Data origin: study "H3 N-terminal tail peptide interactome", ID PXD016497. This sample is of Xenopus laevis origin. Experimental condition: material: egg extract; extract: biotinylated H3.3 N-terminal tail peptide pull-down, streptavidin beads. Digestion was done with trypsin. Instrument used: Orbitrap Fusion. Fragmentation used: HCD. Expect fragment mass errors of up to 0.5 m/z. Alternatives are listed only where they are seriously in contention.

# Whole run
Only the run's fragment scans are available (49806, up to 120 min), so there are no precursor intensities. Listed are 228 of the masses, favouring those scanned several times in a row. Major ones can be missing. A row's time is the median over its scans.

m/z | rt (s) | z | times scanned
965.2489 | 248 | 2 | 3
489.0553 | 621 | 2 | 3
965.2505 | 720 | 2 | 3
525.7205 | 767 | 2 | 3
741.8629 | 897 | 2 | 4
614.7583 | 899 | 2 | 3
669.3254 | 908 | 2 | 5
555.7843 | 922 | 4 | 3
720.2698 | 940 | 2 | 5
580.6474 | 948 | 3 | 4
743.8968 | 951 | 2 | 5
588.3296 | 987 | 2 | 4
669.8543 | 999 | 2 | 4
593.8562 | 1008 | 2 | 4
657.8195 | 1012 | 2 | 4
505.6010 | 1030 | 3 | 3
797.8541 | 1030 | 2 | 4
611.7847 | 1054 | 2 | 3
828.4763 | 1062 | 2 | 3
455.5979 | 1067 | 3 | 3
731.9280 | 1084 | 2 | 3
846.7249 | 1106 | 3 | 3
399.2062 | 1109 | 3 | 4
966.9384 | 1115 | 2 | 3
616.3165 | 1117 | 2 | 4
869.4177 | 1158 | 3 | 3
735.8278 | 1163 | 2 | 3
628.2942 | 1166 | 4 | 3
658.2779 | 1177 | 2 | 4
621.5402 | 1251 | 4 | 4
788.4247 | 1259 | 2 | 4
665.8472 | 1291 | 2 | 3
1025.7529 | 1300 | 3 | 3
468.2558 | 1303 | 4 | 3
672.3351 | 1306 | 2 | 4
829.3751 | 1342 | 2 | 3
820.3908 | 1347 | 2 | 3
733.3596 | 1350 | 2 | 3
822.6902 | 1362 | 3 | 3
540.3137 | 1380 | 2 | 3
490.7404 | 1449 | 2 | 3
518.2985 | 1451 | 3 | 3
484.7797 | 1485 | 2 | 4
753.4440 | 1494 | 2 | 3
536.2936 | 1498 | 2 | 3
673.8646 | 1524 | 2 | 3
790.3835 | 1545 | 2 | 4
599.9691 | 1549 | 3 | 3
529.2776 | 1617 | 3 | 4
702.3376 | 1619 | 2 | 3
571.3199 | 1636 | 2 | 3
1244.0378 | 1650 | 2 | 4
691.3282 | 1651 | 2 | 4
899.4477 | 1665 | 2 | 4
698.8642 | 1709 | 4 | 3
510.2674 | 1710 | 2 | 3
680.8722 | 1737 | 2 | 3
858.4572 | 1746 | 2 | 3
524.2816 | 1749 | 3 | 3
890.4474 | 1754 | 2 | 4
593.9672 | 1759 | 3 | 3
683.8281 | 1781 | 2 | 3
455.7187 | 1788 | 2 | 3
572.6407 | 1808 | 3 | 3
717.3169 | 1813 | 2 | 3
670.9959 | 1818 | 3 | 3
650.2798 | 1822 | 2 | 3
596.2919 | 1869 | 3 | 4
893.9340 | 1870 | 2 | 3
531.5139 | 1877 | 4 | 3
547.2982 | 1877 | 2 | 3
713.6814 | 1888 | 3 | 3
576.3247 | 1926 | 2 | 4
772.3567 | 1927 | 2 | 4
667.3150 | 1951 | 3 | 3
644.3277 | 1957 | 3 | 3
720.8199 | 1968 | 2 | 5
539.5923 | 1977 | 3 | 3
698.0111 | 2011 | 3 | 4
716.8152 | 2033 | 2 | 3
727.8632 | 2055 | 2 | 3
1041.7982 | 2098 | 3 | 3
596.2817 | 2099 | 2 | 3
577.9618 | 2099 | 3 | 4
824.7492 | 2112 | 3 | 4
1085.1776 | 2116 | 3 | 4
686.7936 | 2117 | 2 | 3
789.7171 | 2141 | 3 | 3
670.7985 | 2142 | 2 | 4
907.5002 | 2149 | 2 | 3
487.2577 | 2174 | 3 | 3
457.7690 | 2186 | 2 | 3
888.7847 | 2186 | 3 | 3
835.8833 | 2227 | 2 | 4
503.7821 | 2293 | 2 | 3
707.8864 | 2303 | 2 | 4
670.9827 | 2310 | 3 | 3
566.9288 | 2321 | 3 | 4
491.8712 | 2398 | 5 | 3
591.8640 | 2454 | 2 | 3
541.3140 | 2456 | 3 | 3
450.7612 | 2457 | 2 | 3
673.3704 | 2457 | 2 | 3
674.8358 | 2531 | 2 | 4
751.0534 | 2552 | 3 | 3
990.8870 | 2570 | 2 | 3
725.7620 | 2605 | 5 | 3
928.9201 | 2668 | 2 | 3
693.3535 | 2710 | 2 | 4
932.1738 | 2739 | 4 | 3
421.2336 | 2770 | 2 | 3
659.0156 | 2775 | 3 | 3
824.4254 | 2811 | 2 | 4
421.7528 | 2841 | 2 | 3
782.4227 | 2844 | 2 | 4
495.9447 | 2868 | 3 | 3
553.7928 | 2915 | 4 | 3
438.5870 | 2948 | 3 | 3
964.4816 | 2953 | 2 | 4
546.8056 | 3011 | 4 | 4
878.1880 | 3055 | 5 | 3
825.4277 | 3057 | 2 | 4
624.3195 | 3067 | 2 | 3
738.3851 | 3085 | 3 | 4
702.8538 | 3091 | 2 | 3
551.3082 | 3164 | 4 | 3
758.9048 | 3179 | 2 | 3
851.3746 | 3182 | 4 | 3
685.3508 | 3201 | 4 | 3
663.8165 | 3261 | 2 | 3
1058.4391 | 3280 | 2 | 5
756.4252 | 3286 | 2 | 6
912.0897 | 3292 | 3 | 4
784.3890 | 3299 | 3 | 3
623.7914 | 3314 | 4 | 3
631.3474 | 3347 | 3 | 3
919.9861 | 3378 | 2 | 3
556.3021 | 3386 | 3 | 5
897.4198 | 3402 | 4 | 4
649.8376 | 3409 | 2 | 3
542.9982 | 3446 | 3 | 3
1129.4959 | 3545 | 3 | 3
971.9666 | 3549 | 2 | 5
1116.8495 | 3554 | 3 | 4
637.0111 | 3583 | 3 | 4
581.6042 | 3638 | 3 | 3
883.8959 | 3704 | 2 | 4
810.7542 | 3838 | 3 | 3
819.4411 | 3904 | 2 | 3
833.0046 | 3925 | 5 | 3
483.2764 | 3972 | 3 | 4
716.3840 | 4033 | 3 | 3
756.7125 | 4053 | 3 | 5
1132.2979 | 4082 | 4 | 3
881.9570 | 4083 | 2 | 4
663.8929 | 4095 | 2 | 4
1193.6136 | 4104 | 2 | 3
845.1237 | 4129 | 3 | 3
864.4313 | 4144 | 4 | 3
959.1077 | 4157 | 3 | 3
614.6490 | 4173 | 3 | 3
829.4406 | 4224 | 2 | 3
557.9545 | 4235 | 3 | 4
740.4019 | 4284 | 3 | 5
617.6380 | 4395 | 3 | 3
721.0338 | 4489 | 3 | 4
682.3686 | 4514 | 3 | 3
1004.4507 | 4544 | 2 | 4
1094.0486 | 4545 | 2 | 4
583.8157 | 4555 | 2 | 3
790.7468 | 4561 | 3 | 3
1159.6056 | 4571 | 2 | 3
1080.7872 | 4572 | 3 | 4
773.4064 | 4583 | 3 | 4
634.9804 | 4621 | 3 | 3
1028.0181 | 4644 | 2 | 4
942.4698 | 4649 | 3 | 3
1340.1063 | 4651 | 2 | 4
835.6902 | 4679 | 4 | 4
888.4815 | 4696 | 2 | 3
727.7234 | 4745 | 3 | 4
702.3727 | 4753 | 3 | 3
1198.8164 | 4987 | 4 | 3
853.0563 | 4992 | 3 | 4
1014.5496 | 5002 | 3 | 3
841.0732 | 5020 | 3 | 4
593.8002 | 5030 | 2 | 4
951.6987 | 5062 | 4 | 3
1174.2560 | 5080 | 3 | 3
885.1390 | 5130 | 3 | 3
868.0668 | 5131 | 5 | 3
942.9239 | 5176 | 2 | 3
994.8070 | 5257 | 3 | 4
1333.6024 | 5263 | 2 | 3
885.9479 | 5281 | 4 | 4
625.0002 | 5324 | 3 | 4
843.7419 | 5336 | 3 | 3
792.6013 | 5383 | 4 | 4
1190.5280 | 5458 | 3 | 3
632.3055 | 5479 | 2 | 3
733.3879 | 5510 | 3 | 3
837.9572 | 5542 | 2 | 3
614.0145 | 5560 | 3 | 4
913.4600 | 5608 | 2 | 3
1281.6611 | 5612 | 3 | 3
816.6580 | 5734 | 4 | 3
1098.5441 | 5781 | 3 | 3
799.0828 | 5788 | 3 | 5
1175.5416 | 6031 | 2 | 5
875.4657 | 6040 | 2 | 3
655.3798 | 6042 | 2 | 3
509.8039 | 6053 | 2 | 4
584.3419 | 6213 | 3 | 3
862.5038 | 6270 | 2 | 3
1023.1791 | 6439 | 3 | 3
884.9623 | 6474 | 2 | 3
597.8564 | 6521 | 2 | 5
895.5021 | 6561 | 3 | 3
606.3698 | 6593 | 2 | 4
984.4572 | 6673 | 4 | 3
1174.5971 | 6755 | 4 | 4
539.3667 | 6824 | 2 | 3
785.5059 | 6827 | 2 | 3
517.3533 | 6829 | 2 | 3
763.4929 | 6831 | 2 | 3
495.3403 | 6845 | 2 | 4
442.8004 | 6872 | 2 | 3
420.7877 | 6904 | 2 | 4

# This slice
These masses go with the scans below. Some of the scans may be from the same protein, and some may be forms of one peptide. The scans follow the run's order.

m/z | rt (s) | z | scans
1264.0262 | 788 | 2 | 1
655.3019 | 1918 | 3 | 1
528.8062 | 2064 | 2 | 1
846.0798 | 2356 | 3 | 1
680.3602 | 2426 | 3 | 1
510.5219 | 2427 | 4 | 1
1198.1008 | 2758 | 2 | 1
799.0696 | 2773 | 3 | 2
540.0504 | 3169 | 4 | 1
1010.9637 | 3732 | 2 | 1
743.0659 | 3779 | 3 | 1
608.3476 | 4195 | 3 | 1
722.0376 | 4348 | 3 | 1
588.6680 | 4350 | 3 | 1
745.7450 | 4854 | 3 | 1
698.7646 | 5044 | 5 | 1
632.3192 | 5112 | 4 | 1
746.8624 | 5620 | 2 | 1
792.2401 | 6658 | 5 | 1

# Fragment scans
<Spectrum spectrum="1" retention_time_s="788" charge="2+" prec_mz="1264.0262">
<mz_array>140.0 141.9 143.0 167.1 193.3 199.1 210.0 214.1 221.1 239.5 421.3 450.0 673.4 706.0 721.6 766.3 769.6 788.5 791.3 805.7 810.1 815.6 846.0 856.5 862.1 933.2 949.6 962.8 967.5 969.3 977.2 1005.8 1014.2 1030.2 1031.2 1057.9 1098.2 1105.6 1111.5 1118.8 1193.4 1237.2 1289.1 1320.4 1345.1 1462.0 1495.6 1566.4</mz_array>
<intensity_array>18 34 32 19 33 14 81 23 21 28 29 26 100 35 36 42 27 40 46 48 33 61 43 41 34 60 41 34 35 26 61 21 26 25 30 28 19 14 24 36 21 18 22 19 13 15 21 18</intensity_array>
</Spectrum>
Rank 1: unidentified

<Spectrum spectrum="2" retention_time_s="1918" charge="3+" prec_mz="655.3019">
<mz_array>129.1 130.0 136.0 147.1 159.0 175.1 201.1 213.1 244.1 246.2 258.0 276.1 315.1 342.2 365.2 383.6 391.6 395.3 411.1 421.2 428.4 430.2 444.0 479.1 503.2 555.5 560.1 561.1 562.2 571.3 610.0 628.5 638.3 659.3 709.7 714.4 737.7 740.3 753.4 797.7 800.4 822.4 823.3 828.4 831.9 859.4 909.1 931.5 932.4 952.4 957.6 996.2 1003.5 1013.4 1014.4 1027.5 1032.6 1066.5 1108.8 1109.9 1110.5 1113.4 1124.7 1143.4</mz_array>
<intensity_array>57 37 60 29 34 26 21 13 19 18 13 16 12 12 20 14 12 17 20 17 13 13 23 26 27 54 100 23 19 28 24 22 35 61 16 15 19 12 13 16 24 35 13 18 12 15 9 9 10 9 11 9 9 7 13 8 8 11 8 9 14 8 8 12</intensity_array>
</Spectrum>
Rank 1: EQGESKEAGPTGCEEVSVK (80%); or NAHSATTWSGQYVGGAEAR via the M+1 peak (10%)
Protein: Trinucleotide repeat-containing gene 18 protein (tnrc18.S, A0A8J1M094), if the peptide is right
Fragment assignments (best match): 129.1 = y(1)-18 | 147.1 = y(1) | 246.2 = y(2) | 258.0 = b(2) | 315.1 = b(3) or y(3)-18 | 430.2 = b(8)^2 | 444.0 = b(4) | 659.3 = b(6) | 859.4 = b(8) | 1013.4 = b(10)

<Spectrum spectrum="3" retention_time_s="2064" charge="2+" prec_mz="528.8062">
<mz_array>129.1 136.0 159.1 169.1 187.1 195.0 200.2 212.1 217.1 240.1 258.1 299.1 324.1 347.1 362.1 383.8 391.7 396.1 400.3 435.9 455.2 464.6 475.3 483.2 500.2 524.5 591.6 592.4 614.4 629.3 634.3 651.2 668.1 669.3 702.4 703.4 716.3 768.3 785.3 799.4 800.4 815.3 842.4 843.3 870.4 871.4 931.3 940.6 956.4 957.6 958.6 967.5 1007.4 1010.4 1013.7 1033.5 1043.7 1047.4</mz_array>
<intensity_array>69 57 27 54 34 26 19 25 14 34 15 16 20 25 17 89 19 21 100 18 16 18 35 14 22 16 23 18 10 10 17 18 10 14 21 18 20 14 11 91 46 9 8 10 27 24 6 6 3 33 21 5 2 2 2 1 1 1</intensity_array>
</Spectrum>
Rank 1: VSAPNLLNTK (99%)
Protein: Ribosome quality control complex subunit NEMF (nemf.L, A0A1L8F9T4)
Fragment assignments: 129.1 = y(1)-18 | 159.1 = a(2) | 169.1 = b(2)-18 | 187.1 = b(2) | 240.1 = b(3)-18 | 258.1 = b(3) | 362.1 = y(3) | 400.3 = y(7)^2 | 435.9 = y(8)^2 | 475.3 = y(4) | 702.4 = y(6) | 799.4 = y(7) | 800.4 = y(7) M+1 | 870.4 = y(8) | 940.6 = y(9)-17 | 957.6 = y(9) | 958.6 = y(9) M+1

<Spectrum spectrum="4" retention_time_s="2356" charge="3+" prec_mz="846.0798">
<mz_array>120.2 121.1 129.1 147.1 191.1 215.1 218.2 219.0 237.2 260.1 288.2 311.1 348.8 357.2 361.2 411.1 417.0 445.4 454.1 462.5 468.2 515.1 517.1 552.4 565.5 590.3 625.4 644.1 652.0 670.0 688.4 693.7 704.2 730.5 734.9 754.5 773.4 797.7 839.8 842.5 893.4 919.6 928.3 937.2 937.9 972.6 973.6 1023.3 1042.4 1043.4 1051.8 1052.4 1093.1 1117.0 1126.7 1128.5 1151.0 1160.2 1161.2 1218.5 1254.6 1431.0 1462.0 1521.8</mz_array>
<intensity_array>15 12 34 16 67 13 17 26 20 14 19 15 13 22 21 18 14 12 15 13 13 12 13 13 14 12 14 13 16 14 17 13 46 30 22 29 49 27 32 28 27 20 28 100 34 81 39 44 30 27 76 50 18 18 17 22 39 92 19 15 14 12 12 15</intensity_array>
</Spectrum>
Rank 1: AFSEGTASTYDYDSKDRAPLTIK (99%)
Protein: Vacuolar protein sorting-associated protein 13C isoform X1 (vps13c.L, A0A8J1MMF3)
Fragment assignments: 120.2 = immonium F | 129.1 = y(1)-18 | 147.1 = y(1) | 191.1 = a(2) | 219.0 = b(2) | 260.1 = y(2) | 288.2 = b(3)-18 | 361.2 = y(3) | 625.4 = y(6)-17 or y(16)^3 | 688.4 = b(19)^3 | 704.2 = y(12)^2 | 773.4 = y(21)^3 | 797.7 = b(22)^3 | 893.4 = y(15)^2 | 937.2 = y(16)^2 | 972.6 = y(17)^2 | 1023.3 = y(18)^2 | 1051.8 = y(19)^2 | 1128.5 = y(10) | 1521.8 = y(13)

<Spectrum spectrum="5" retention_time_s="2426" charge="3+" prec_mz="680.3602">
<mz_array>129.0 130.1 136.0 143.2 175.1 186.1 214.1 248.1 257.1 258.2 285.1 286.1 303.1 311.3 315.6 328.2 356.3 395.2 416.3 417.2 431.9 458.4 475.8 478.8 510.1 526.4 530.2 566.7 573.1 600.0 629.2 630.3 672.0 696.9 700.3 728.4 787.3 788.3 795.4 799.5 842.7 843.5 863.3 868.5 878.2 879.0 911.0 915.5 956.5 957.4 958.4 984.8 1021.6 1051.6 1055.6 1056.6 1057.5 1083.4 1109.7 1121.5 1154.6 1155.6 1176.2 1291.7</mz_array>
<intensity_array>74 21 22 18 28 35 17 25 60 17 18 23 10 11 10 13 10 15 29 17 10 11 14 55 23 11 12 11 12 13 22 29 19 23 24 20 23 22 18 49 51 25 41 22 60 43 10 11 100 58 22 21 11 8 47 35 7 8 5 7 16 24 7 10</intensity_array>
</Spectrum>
Rank 1: AGGVASGFTHVVPNDVDIKR (99%)
Protein: Gelsolin (gsn.L, A0A8J1LI29)
Fragment assignments: 129.0 = b(2) | 175.1 = y(1) | 186.1 = b(3) | 257.1 = a(4) | 285.1 = b(4) | 303.1 = y(2) | 328.2 = a(5) | 356.3 = b(5) | 416.3 = y(3) | 478.8 = y(8)^2 | 629.2 = b(8)-18 | 630.3 = y(5) | 842.7 = y(15)^2 | 878.2 = y(16)^2 | 956.5 = y(8) | 957.4 = y(8) M+1 | 984.8 = y(19)^2 | 1055.6 = y(9) | 1056.6 = y(9) M+1 | 1083.4 = b(12) | 1154.6 = y(10) | 1291.7 = y(11)

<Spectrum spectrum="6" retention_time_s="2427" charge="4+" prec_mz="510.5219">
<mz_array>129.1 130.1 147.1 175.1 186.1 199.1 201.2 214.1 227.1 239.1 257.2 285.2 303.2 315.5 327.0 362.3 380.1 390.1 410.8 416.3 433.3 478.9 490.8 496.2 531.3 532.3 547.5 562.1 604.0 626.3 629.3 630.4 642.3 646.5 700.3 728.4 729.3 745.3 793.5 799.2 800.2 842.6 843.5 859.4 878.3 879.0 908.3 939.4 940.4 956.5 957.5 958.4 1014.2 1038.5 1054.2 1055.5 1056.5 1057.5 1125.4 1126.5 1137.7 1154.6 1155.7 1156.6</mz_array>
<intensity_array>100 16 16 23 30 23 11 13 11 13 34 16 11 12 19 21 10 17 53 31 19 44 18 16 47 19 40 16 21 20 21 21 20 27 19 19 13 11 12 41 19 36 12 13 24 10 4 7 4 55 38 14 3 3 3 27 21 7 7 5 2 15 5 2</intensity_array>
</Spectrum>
Same neutral mass as scan 5, in a different charge state and at about the same time. The peaks in common include that scan's y(3), y(5), y(8), y(8)^2, y(9), y(10), y(15)^2 and y(16)^2.
Rank 1: AGGVASGFTHVVPNDVDIKR (99%)
Protein: Gelsolin (gsn.L, A0A8J1LI29)
Fragment assignments: 129.1 = b(2) | 175.1 = y(1) | 186.1 = b(3) | 257.2 = a(4) | 285.2 = b(4) | 303.2 = y(2) | 416.3 = y(3) | 478.9 = y(8)^2 | 531.3 = y(4) | 532.3 = y(4) M+1 | 562.1 = y(15)^3 | 629.3 = b(8)-18 | 630.4 = y(5) | 646.5 = y(11)^2 | 728.4 = y(6)-17 | 745.3 = y(6) | 799.2 = y(14)^2 | 842.6 = y(15)^2 | 859.4 = y(7) | 878.3 = y(16)^2 | 956.5 = y(8) | 957.5 = y(8) M+1 | 1038.5 = y(9)-17 | 1055.5 = y(9) | 1056.5 = y(9) M+1 | 1137.7 = y(10)-17 | 1154.6 = y(10) | 1155.7 = y(10) M+1

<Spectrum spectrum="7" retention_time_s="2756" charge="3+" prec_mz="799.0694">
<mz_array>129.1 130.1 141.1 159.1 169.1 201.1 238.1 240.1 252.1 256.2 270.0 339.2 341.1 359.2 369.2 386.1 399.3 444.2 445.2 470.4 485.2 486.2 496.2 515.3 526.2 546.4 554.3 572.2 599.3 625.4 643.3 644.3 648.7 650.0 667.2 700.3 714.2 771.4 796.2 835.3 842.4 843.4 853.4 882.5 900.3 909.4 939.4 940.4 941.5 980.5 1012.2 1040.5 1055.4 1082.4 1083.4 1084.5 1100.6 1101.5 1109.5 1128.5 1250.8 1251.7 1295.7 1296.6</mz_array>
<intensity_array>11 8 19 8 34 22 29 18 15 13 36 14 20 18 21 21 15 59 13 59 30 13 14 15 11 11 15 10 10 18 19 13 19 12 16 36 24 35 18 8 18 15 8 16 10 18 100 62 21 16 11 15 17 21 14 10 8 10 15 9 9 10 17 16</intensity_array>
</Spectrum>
Rank 1: LSSVPCGGAVSAAPASTPAAGGAAPAEK (90%)
Protein: Large ribosomal subunit protein P2 (XELAEV_18011978mg, A0A974HXZ6)
Fragment assignments: 201.1 = b(2) | 369.2 = b(4)-18 | 386.1 = y(9)^2 | 444.2 = y(4) | 445.2 = y(4) M+1 | 470.4 = y(11)^2 | 515.3 = y(5) | 599.3 = b(14)^2 | 643.3 = y(7) | 700.3 = y(8) | 771.4 = y(9) | 842.4 = y(10) | 853.4 = b(10)-18 | 939.4 = y(11) | 940.4 = y(11) M+1 | 1040.5 = y(12) | 1082.4 = b(13)-18 | 1083.4 = b(13)-18 M+1 | 1100.6 = b(13) | 1109.5 = y(13)-18 | 1295.7 = y(15) | 1296.6 = y(15) M+1

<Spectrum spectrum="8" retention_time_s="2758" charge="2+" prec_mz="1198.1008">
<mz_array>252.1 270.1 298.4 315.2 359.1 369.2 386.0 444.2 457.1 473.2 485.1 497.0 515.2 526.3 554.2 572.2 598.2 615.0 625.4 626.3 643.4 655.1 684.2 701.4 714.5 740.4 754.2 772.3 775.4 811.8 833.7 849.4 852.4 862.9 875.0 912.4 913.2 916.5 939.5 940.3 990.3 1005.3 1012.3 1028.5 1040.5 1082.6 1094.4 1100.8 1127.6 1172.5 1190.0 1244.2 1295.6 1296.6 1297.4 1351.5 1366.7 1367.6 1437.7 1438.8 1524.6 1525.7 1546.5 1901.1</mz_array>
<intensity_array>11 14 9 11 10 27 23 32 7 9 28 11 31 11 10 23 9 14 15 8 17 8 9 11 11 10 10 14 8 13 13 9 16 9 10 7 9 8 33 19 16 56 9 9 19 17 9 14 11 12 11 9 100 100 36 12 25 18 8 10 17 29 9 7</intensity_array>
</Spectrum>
Same neutral mass as scan 7, in a different charge state and at about the same time. Shared peaks include that scan's y(4), y(5), y(7), y(11), y(12) and y(15).
Rank 1: LSSVPCGGAVSAAPASTPAAGGAAPAEK (90%)
Protein: Large ribosomal subunit protein P2 (XELAEV_18011978mg, A0A974HXZ6)
Fragment assignments: 270.1 = b(3)-18 | 359.1 = a(4) | 369.2 = b(4)-18 | 444.2 = y(4) | 515.2 = y(5) | 625.4 = y(7)-18 | 643.4 = y(7) | 684.2 = b(8)-17 or y(16)^2 | 701.4 = b(8) | 754.2 = b(9)-18 or y(9)-17 | 772.3 = b(9) | 939.5 = y(11) | 1005.3 = y(24)^2 | 1040.5 = y(12) | 1082.6 = b(13)-18 | 1127.6 = y(13) | 1190.0 = p-17^2 | 1295.6 = y(15) | 1296.6 = y(15) M+1 | 1366.7 = y(16) | 1367.6 = y(16) M+1 | 1437.7 = y(17) | 1524.6 = y(18) | 1525.7 = a(18)

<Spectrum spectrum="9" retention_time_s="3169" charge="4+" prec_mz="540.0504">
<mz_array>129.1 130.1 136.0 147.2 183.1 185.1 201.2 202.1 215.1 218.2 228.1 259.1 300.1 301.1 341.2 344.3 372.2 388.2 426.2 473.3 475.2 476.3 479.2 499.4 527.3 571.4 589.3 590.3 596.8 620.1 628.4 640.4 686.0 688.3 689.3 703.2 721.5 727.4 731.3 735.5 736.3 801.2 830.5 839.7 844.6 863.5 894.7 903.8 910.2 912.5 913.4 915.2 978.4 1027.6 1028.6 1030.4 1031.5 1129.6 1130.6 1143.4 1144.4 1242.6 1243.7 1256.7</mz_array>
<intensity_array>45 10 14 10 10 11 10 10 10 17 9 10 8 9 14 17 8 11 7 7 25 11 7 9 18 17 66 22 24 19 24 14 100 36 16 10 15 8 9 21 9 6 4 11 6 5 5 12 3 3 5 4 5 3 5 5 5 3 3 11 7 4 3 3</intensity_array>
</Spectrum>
Rank 1: KVIGELSGKDLDDVVNSGLAK (99%)
Protein: Large ribosomal subunit protein P2 (XELAEV_18011978mg, A0A974HXZ6)
Fragment assignments: 129.1 = y(1)-18 | 147.2 = y(1) | 201.2 = y(2)-17 | 218.2 = y(2) | 228.1 = b(2) | 341.2 = b(3) | 388.2 = y(4) | 475.2 = y(5) | 527.3 = b(5) | 589.3 = y(6) | 590.3 = y(6) M+1 | 628.4 = b(12)^2 | 640.4 = b(6) | 686.0 = b(13)^2 | 688.3 = y(7) | 689.3 = y(7) M+1 | 727.4 = b(7) | 735.5 = b(14)^2 | 912.5 = b(9) | 1027.6 = b(10) | 1130.6 = y(11)

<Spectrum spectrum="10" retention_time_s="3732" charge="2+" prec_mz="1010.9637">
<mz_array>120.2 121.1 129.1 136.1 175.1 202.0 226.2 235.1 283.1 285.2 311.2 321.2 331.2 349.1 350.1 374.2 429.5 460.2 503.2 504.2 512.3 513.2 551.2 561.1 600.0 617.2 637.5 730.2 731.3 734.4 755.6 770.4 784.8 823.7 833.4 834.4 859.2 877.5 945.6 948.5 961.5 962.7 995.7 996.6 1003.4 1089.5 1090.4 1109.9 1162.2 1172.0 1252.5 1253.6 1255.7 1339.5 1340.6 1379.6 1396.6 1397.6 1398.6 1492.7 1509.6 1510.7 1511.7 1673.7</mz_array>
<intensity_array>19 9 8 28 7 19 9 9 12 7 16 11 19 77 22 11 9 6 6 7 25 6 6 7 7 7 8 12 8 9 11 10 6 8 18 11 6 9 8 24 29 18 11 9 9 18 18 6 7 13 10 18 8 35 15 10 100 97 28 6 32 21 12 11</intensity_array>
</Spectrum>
Rank 1: NSFYIGSYQQCINEAQR (99%)
Protein: Coatomer subunit epsilon (cope.S, Q6GR46)
Fragment assignments: 136.1 = immonium Y | 175.1 = y(1) | 202.0 = b(2) | 285.2 = y(2)-18 | 321.2 = a(3) | 331.2 = b(3)-18 | 349.1 = b(3) | 350.1 = b(3) M+1 | 374.2 = y(3) | 503.2 = y(4) | 512.3 = b(4) | 513.2 = b(4) M+1 | 617.2 = y(5) | 730.2 = y(6) | 755.6 = y(13)^2 | 833.4 = y(7) | 834.4 = y(7) M+1 | 961.5 = y(8) | 1089.5 = y(9) | 1252.5 = y(10) | 1339.5 = y(11) | 1340.6 = y(11) M+1 | 1379.6 = y(12)-17 | 1396.6 = y(12) | 1397.6 = y(12) M+1 | 1492.7 = y(13)-17 | 1509.6 = y(13) | 1510.7 = y(13) M+1

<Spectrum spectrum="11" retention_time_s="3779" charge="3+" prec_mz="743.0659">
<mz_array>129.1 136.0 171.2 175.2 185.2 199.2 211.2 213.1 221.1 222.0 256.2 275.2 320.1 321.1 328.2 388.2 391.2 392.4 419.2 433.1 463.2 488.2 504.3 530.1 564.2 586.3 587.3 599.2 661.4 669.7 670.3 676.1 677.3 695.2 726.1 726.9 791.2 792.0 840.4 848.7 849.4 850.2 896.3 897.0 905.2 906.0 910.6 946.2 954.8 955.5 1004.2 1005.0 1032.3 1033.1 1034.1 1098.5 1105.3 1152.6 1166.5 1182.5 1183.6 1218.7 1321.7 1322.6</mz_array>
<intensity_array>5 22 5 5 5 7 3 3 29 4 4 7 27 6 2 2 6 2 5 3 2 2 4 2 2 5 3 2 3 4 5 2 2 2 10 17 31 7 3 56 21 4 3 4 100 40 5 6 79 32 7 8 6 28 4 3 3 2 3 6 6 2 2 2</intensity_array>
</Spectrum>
Rank 1: YGVVLDEIRPNANAELQAVR (99%)
Protein: a variant or close relative of Coatomer subunit epsilon (cope.S, Q6GR46)
Fragment assignments: 136.0 = immonium Y | 175.2 = y(1) | 221.1 = b(2) | 256.2 = y(2)-18 | 320.1 = b(3) | 328.2 = y(3)-17 | 419.2 = b(4) | 586.3 = y(5) | 726.1 = y(13)^2 | 791.2 = y(14)^2 | 848.7 = y(15)^2 | 905.2 = y(16)^2 | 954.8 = y(17)^2 | 1004.2 = y(18)^2 | 1182.5 = y(11) | 1183.6 = y(11) M+1

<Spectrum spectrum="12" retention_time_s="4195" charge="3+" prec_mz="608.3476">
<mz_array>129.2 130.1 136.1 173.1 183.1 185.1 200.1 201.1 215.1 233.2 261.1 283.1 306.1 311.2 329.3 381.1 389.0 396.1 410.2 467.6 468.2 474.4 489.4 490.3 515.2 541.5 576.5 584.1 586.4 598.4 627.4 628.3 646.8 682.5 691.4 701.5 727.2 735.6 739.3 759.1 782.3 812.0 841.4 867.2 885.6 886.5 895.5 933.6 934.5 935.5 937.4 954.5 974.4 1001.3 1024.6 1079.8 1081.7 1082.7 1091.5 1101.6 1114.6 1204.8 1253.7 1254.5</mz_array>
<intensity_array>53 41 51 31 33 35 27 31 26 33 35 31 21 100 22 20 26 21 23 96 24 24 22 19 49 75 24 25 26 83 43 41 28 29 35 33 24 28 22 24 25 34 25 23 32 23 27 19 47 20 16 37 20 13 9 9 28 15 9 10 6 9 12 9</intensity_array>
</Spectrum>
Rank 1: EAQIQGDPVALAIKELK (99%)
Protein: Ribosome quality control complex subunit NEMF (nemf.L, A0A1L8F9T4)
Fragment assignments: 129.2 = y(1)-18 | 173.1 = a(2) | 183.1 = b(2)-18 | 201.1 = b(2) | 311.2 = b(3)-18 | 329.3 = b(3) or y(9)^3 | 541.5 = y(10)^2 | 627.4 = b(6) or y(12)^2 | 682.5 = y(13)-18^2 | 691.4 = y(13)^2 | 701.5 = y(6) | 782.3 = b(15)^2 | 812.0 = y(15)^2 | 885.6 = y(8) | 886.5 = y(8) M+1 | 1081.7 = y(10) | 1082.7 = y(10) M+1 | 1253.7 = y(12) | 1254.5 = y(12) M+1

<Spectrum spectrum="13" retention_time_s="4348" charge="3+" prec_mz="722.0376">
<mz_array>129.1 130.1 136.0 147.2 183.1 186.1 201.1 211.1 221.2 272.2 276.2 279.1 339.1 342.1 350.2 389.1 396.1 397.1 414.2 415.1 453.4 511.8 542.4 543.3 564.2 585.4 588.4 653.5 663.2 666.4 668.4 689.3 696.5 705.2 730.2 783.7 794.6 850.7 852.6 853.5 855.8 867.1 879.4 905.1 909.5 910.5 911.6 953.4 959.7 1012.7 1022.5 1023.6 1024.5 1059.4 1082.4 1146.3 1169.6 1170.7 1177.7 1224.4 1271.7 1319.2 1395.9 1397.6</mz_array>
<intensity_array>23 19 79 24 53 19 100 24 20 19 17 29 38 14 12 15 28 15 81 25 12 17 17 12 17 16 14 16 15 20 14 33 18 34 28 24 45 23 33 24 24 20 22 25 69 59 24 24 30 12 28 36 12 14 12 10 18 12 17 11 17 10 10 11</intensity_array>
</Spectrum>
Rank 1: EVQGYESTTFLGYFKPGIK (99%)
Protein: Gelsolin (gsn.L, A0A8J1LI29)
Fragment assignments: 129.1 = y(1)-18 | 136.0 = immonium Y | 147.2 = y(1) | 201.1 = a(2) | 211.1 = b(2)-18 | 339.1 = b(3)-18 | 414.2 = y(4) or b(4) | 511.8 = y(9)^2 | 542.4 = y(5) | 585.4 = y(10)^2 | 689.3 = y(6) | 794.6 = y(14)^2 | 852.6 = y(7) | 909.5 = y(8) | 953.4 = b(17)^2 | 1022.5 = y(9) | 1169.6 = y(10) | 1170.7 = y(10) M+1

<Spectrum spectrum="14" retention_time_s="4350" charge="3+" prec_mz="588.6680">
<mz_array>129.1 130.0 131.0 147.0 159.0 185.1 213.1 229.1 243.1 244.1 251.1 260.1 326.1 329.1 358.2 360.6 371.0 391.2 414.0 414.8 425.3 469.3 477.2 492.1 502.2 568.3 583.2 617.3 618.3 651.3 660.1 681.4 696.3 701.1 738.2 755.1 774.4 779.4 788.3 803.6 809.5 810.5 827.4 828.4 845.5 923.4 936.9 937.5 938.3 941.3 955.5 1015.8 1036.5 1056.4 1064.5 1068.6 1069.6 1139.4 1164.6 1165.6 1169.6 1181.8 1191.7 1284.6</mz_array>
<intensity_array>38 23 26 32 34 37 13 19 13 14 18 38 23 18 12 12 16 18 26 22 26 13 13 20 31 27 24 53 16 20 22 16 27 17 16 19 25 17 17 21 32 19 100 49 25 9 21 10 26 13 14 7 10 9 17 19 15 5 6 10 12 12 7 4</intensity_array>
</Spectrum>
Rank 1: ASSSLHILQPLDIELK (99%)
Protein: Vacuolar protein sorting-associated protein 13C isoform X1 (vps13c.L, A0A8J1MMF3)
Fragment assignments: 129.1 = y(1)-18 | 131.0 = a(2) | 147.0 = y(1) | 159.0 = b(2) | 243.1 = y(2)-17 | 260.1 = y(2) | 469.3 = b(9)^2 or y(8)-18^2 | 502.2 = y(4) | 583.2 = b(6) | 617.3 = y(5) | 618.3 = y(5) M+1 | 660.1 = y(11)^2 | 696.3 = b(7) | 803.6 = y(14)^2 | 809.5 = b(15)^2 | 827.4 = y(7) | 828.4 = y(7) M+1 | 937.5 = b(9) | 955.5 = y(8) | 1068.6 = y(9) | 1069.6 = y(9) M+1 | 1164.6 = y(10)-17 | 1181.8 = y(10)

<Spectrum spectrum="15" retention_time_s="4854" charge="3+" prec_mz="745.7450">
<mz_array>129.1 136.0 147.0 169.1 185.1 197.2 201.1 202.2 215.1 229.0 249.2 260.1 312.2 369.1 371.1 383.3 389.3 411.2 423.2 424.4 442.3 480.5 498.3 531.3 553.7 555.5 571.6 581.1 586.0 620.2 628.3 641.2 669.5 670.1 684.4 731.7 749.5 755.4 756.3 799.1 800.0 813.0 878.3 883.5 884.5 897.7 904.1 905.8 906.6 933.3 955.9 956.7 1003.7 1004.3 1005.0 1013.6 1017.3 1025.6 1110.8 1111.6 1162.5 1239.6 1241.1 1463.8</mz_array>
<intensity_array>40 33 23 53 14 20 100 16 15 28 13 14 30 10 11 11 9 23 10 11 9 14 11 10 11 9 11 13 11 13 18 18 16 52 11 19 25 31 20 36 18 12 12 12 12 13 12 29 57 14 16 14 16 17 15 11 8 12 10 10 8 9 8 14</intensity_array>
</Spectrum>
Rank 1: DIPVDVVEEENIKPEGLVIK (99%)
Protein: Symplekin (sympk, Q7ZYV9)
Fragment assignments: 129.1 = y(1)-18 | 147.0 = y(1) | 201.1 = a(2) | 229.0 = b(2) | 260.1 = y(2) | 371.1 = y(10)^3 | 442.3 = y(8)^2 | 620.2 = b(11)^2 or y(11)^2 | 670.1 = y(18)^3 | 749.5 = y(13)^2 | 755.4 = y(7) | 799.1 = y(14)^2 | 883.5 = y(8) | 905.8 = y(16)^2 | 955.9 = y(17)^2 | 1004.3 = y(18)^2 | 1110.8 = y(10) | 1239.6 = b(11) or y(11)

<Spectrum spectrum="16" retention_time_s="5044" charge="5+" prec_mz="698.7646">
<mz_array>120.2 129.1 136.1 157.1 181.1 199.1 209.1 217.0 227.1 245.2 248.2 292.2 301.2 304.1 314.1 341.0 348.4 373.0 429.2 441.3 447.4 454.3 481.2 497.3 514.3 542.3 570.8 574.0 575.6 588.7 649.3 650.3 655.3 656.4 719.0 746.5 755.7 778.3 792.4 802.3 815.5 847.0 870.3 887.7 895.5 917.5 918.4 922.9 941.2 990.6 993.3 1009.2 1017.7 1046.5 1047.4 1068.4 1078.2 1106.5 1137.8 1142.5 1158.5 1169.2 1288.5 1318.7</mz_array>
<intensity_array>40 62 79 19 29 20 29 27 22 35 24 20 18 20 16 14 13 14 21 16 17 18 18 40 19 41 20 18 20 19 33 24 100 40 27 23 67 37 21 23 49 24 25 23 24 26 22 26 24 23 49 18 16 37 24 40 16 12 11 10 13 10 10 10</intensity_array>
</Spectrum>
Rank 1: AHYGLLFDEYQGLAHLEALELLSKESDAKTK (90%)
Protein: Protein FAM114A2 (XELAEV_18019985mg, A0A974D6Y5)
Fragment assignments: 120.2 = immonium F | 129.1 = y(1)-18 | 136.1 = immonium Y | 181.1 = a(2) | 209.1 = b(2) | 248.2 = y(2) | 429.2 = b(4) | 447.4 = y(4) | 497.3 = y(9)^2 | 514.3 = a(5) | 542.3 = b(5) | 649.3 = y(6) | 655.3 = b(6) | 656.4 = b(6) M+1 | 778.3 = y(7) | 802.3 = b(7) | 815.5 = y(22)^3 | 917.5 = b(8) | 993.3 = y(9) | 1046.5 = b(9) | 1047.4 = b(9) M+1 | 1106.5 = y(10)

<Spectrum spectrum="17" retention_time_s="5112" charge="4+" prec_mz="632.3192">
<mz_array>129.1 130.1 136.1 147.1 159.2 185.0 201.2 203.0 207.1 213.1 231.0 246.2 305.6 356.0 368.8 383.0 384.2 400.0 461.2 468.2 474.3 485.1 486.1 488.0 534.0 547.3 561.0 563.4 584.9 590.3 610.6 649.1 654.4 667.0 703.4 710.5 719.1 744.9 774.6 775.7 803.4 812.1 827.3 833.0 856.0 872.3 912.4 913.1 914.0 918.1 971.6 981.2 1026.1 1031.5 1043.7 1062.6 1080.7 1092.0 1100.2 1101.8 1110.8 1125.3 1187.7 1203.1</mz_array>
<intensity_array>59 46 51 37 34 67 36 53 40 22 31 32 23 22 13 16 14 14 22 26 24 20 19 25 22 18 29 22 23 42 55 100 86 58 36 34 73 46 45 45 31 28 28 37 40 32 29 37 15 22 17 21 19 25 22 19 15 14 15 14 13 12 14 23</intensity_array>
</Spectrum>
Rank 1: DDSFTHLYTLIVRPDNTYEVK (99%)
Protein: Calreticulin (calr.L, Q7ZWU8)
Fragment assignments: 129.1 = y(1)-18 | 136.1 = immonium Y | 147.1 = y(1) | 203.0 = a(2) | 213.1 = b(2)-18 | 231.0 = b(2) | 246.2 = y(2) | 610.6 = y(10)^2 | 703.4 = b(6) or b(12)^2 | 774.6 = y(13)^2 | 856.0 = y(14)^2 | 912.4 = y(15)^2 | 981.2 = y(16)^2 | 1031.5 = y(17)^2 | 1062.6 = b(9)-18

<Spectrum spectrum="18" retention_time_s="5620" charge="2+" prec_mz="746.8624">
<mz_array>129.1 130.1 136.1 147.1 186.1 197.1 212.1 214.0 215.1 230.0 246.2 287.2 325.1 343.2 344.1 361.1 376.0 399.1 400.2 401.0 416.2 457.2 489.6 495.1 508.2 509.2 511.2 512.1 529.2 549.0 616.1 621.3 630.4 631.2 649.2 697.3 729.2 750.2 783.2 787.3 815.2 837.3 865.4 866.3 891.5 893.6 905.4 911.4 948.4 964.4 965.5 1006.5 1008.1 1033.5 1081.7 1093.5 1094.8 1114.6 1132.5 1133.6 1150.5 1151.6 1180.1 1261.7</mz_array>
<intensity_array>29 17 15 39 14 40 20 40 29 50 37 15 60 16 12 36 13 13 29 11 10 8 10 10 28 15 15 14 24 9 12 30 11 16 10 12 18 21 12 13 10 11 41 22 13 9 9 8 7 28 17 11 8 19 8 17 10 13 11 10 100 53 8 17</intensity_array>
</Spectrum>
Rank 1: (+42.01)-ATQGEVDELFDVK (99%)
Protein: Coatomer subunit epsilon (cope.S, Q6GR46)
Fragment assignments: 129.1 = y(1)-18 | 147.1 = y(1) | 197.1 = b(2)-18 | 246.2 = y(2) | 325.1 = b(3)-18 | 343.2 = b(3) or y(3)-18 | 361.1 = y(3) | 400.2 = b(4) | 508.2 = y(4) | 529.2 = b(5) | 621.3 = y(5) | 750.2 = y(6) | 865.4 = y(7) | 866.3 = y(7) M+1 | 964.4 = y(8) | 965.5 = y(8) M+1 | 1093.5 = y(9) | 1132.5 = b(10) or y(10)-18 | 1150.5 = y(10) | 1151.6 = y(10) M+1

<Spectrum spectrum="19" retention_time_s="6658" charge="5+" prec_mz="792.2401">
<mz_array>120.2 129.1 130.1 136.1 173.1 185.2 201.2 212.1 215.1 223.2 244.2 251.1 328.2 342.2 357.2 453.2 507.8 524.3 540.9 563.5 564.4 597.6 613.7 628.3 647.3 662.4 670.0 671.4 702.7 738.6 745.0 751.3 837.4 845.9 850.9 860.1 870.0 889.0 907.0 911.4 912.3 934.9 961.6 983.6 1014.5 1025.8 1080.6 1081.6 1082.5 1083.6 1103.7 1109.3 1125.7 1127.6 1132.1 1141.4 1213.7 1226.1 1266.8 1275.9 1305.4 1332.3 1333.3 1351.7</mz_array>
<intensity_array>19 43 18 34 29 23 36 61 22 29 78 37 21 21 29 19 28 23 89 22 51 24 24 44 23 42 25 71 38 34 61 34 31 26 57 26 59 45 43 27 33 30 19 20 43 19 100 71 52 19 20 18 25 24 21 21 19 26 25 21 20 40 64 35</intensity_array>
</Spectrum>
Rank 1: HIQLAVRNDDELAKLFEGVTIADGGVLPNIQSALLPK via the M+2 peak (98%)
Protein: Histone H2A (h2ac1.S, Q6DKE3)
Fragment assignments: 120.2 = immonium F | 129.1 = y(1)-18 | 223.2 = a(2) | 244.2 = y(2) | 251.1 = b(2) | 357.2 = y(3) | 524.3 = b(9)^2 or y(5)-17 | 540.9 = y(10)^2 | 563.5 = b(5) | 597.6 = y(11)^2 | 628.3 = y(6) | 662.4 = b(6) | 702.7 = b(12)^2 | 738.6 = b(13)^2 | 889.0 = y(26)^3 | 983.6 = y(9) | 1025.8 = b(18)^2 | 1080.6 = y(10) | 1081.6 = y(10) M+1 | 1125.7 = b(20)^2 | 1332.3 = b(25)^2

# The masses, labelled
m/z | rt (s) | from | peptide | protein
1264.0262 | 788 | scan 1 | unknown | -
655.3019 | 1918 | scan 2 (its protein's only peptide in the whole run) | EQGESKEAGPTGCEEVSVK (uncertain) | tnrc18.S, if the peptide is right (rests on one peptide)
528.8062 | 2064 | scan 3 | VSAPNLLNTK | nemf.L
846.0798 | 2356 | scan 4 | AFSEGTASTYDYDSKDRAPLTIK | vps13c.L
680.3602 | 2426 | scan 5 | AGGVASGFTHVVPNDVDIKR | gsn.L
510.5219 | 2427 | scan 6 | AGGVASGFTHVVPNDVDIKR | gsn.L
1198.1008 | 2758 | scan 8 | LSSVPCGGAVSAAPASTPAAGGAAPAEK | Large ribosomal subunit protein P2 (A0A974HXZ6)
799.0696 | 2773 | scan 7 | LSSVPCGGAVSAAPASTPAAGGAAPAEK | Large ribosomal subunit protein P2 (A0A974HXZ6)
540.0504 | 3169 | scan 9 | KVIGELSGKDLDDVVNSGLAK | Large ribosomal subunit protein P2 (A0A974HXZ6)
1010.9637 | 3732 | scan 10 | NSFYIGSYQQCINEAQR | cope.S
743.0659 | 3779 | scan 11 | YGVVLDEIRPNANAELQAVR | a variant or close relative of cope.S
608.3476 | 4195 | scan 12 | EAQIQGDPVALAIKELK | nemf.L
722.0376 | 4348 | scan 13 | EVQGYESTTFLGYFKPGIK | gsn.L
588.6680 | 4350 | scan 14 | ASSSLHILQPLDIELK | vps13c.L
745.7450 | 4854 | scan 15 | DIPVDVVEEENIKPEGLVIK | sympk
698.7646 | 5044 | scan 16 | AHYGLLFDEYQGLAHLEALELLSKESDAKTK | Protein FAM114A2 (A0A974D6Y5)
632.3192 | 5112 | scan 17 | DDSFTHLYTLIVRPDNTYEVK | calr.L
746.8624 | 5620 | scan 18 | (+42.01)-ATQGEVDELFDVK | cope.S
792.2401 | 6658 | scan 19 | HIQLAVRNDDELAKLFEGVTIADGGVLPNIQSALLPK via the M+2 peak | h2ac1.S

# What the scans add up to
- Scans 3 and 12: 2 peptides of Ribosome quality control complex subunit NEMF (nemf.L, A0A1L8F9T4). These scans cover residues 384-400 and 1059-1068 of its 1070 residues.
- Scans 4 and 14: 2 peptides of Vacuolar protein sorting-associated protein 13C isoform X1 (vps13c.L, A0A8J1MMF3). These scans cover residues 774-789 and 2419-2441 of its 3768 residues.
- Scans 5, 6 and 13: 2 peptides of Gelsolin (gsn.L, A0A8J1LI29). These scans cover residues 131-149 and 152-171 of its 769 residues.
- Scans 7, 8 and 9: 2 peptides of Large ribosomal subunit protein P2 (XELAEV_18011978mg, A0A974HXZ6). These scans cover residues 65-113 of its 135 residues.
- Scans 10, 11 and 18: 3 peptides of Coatomer subunit epsilon (cope.S, Q6GR46) or of its close relatives.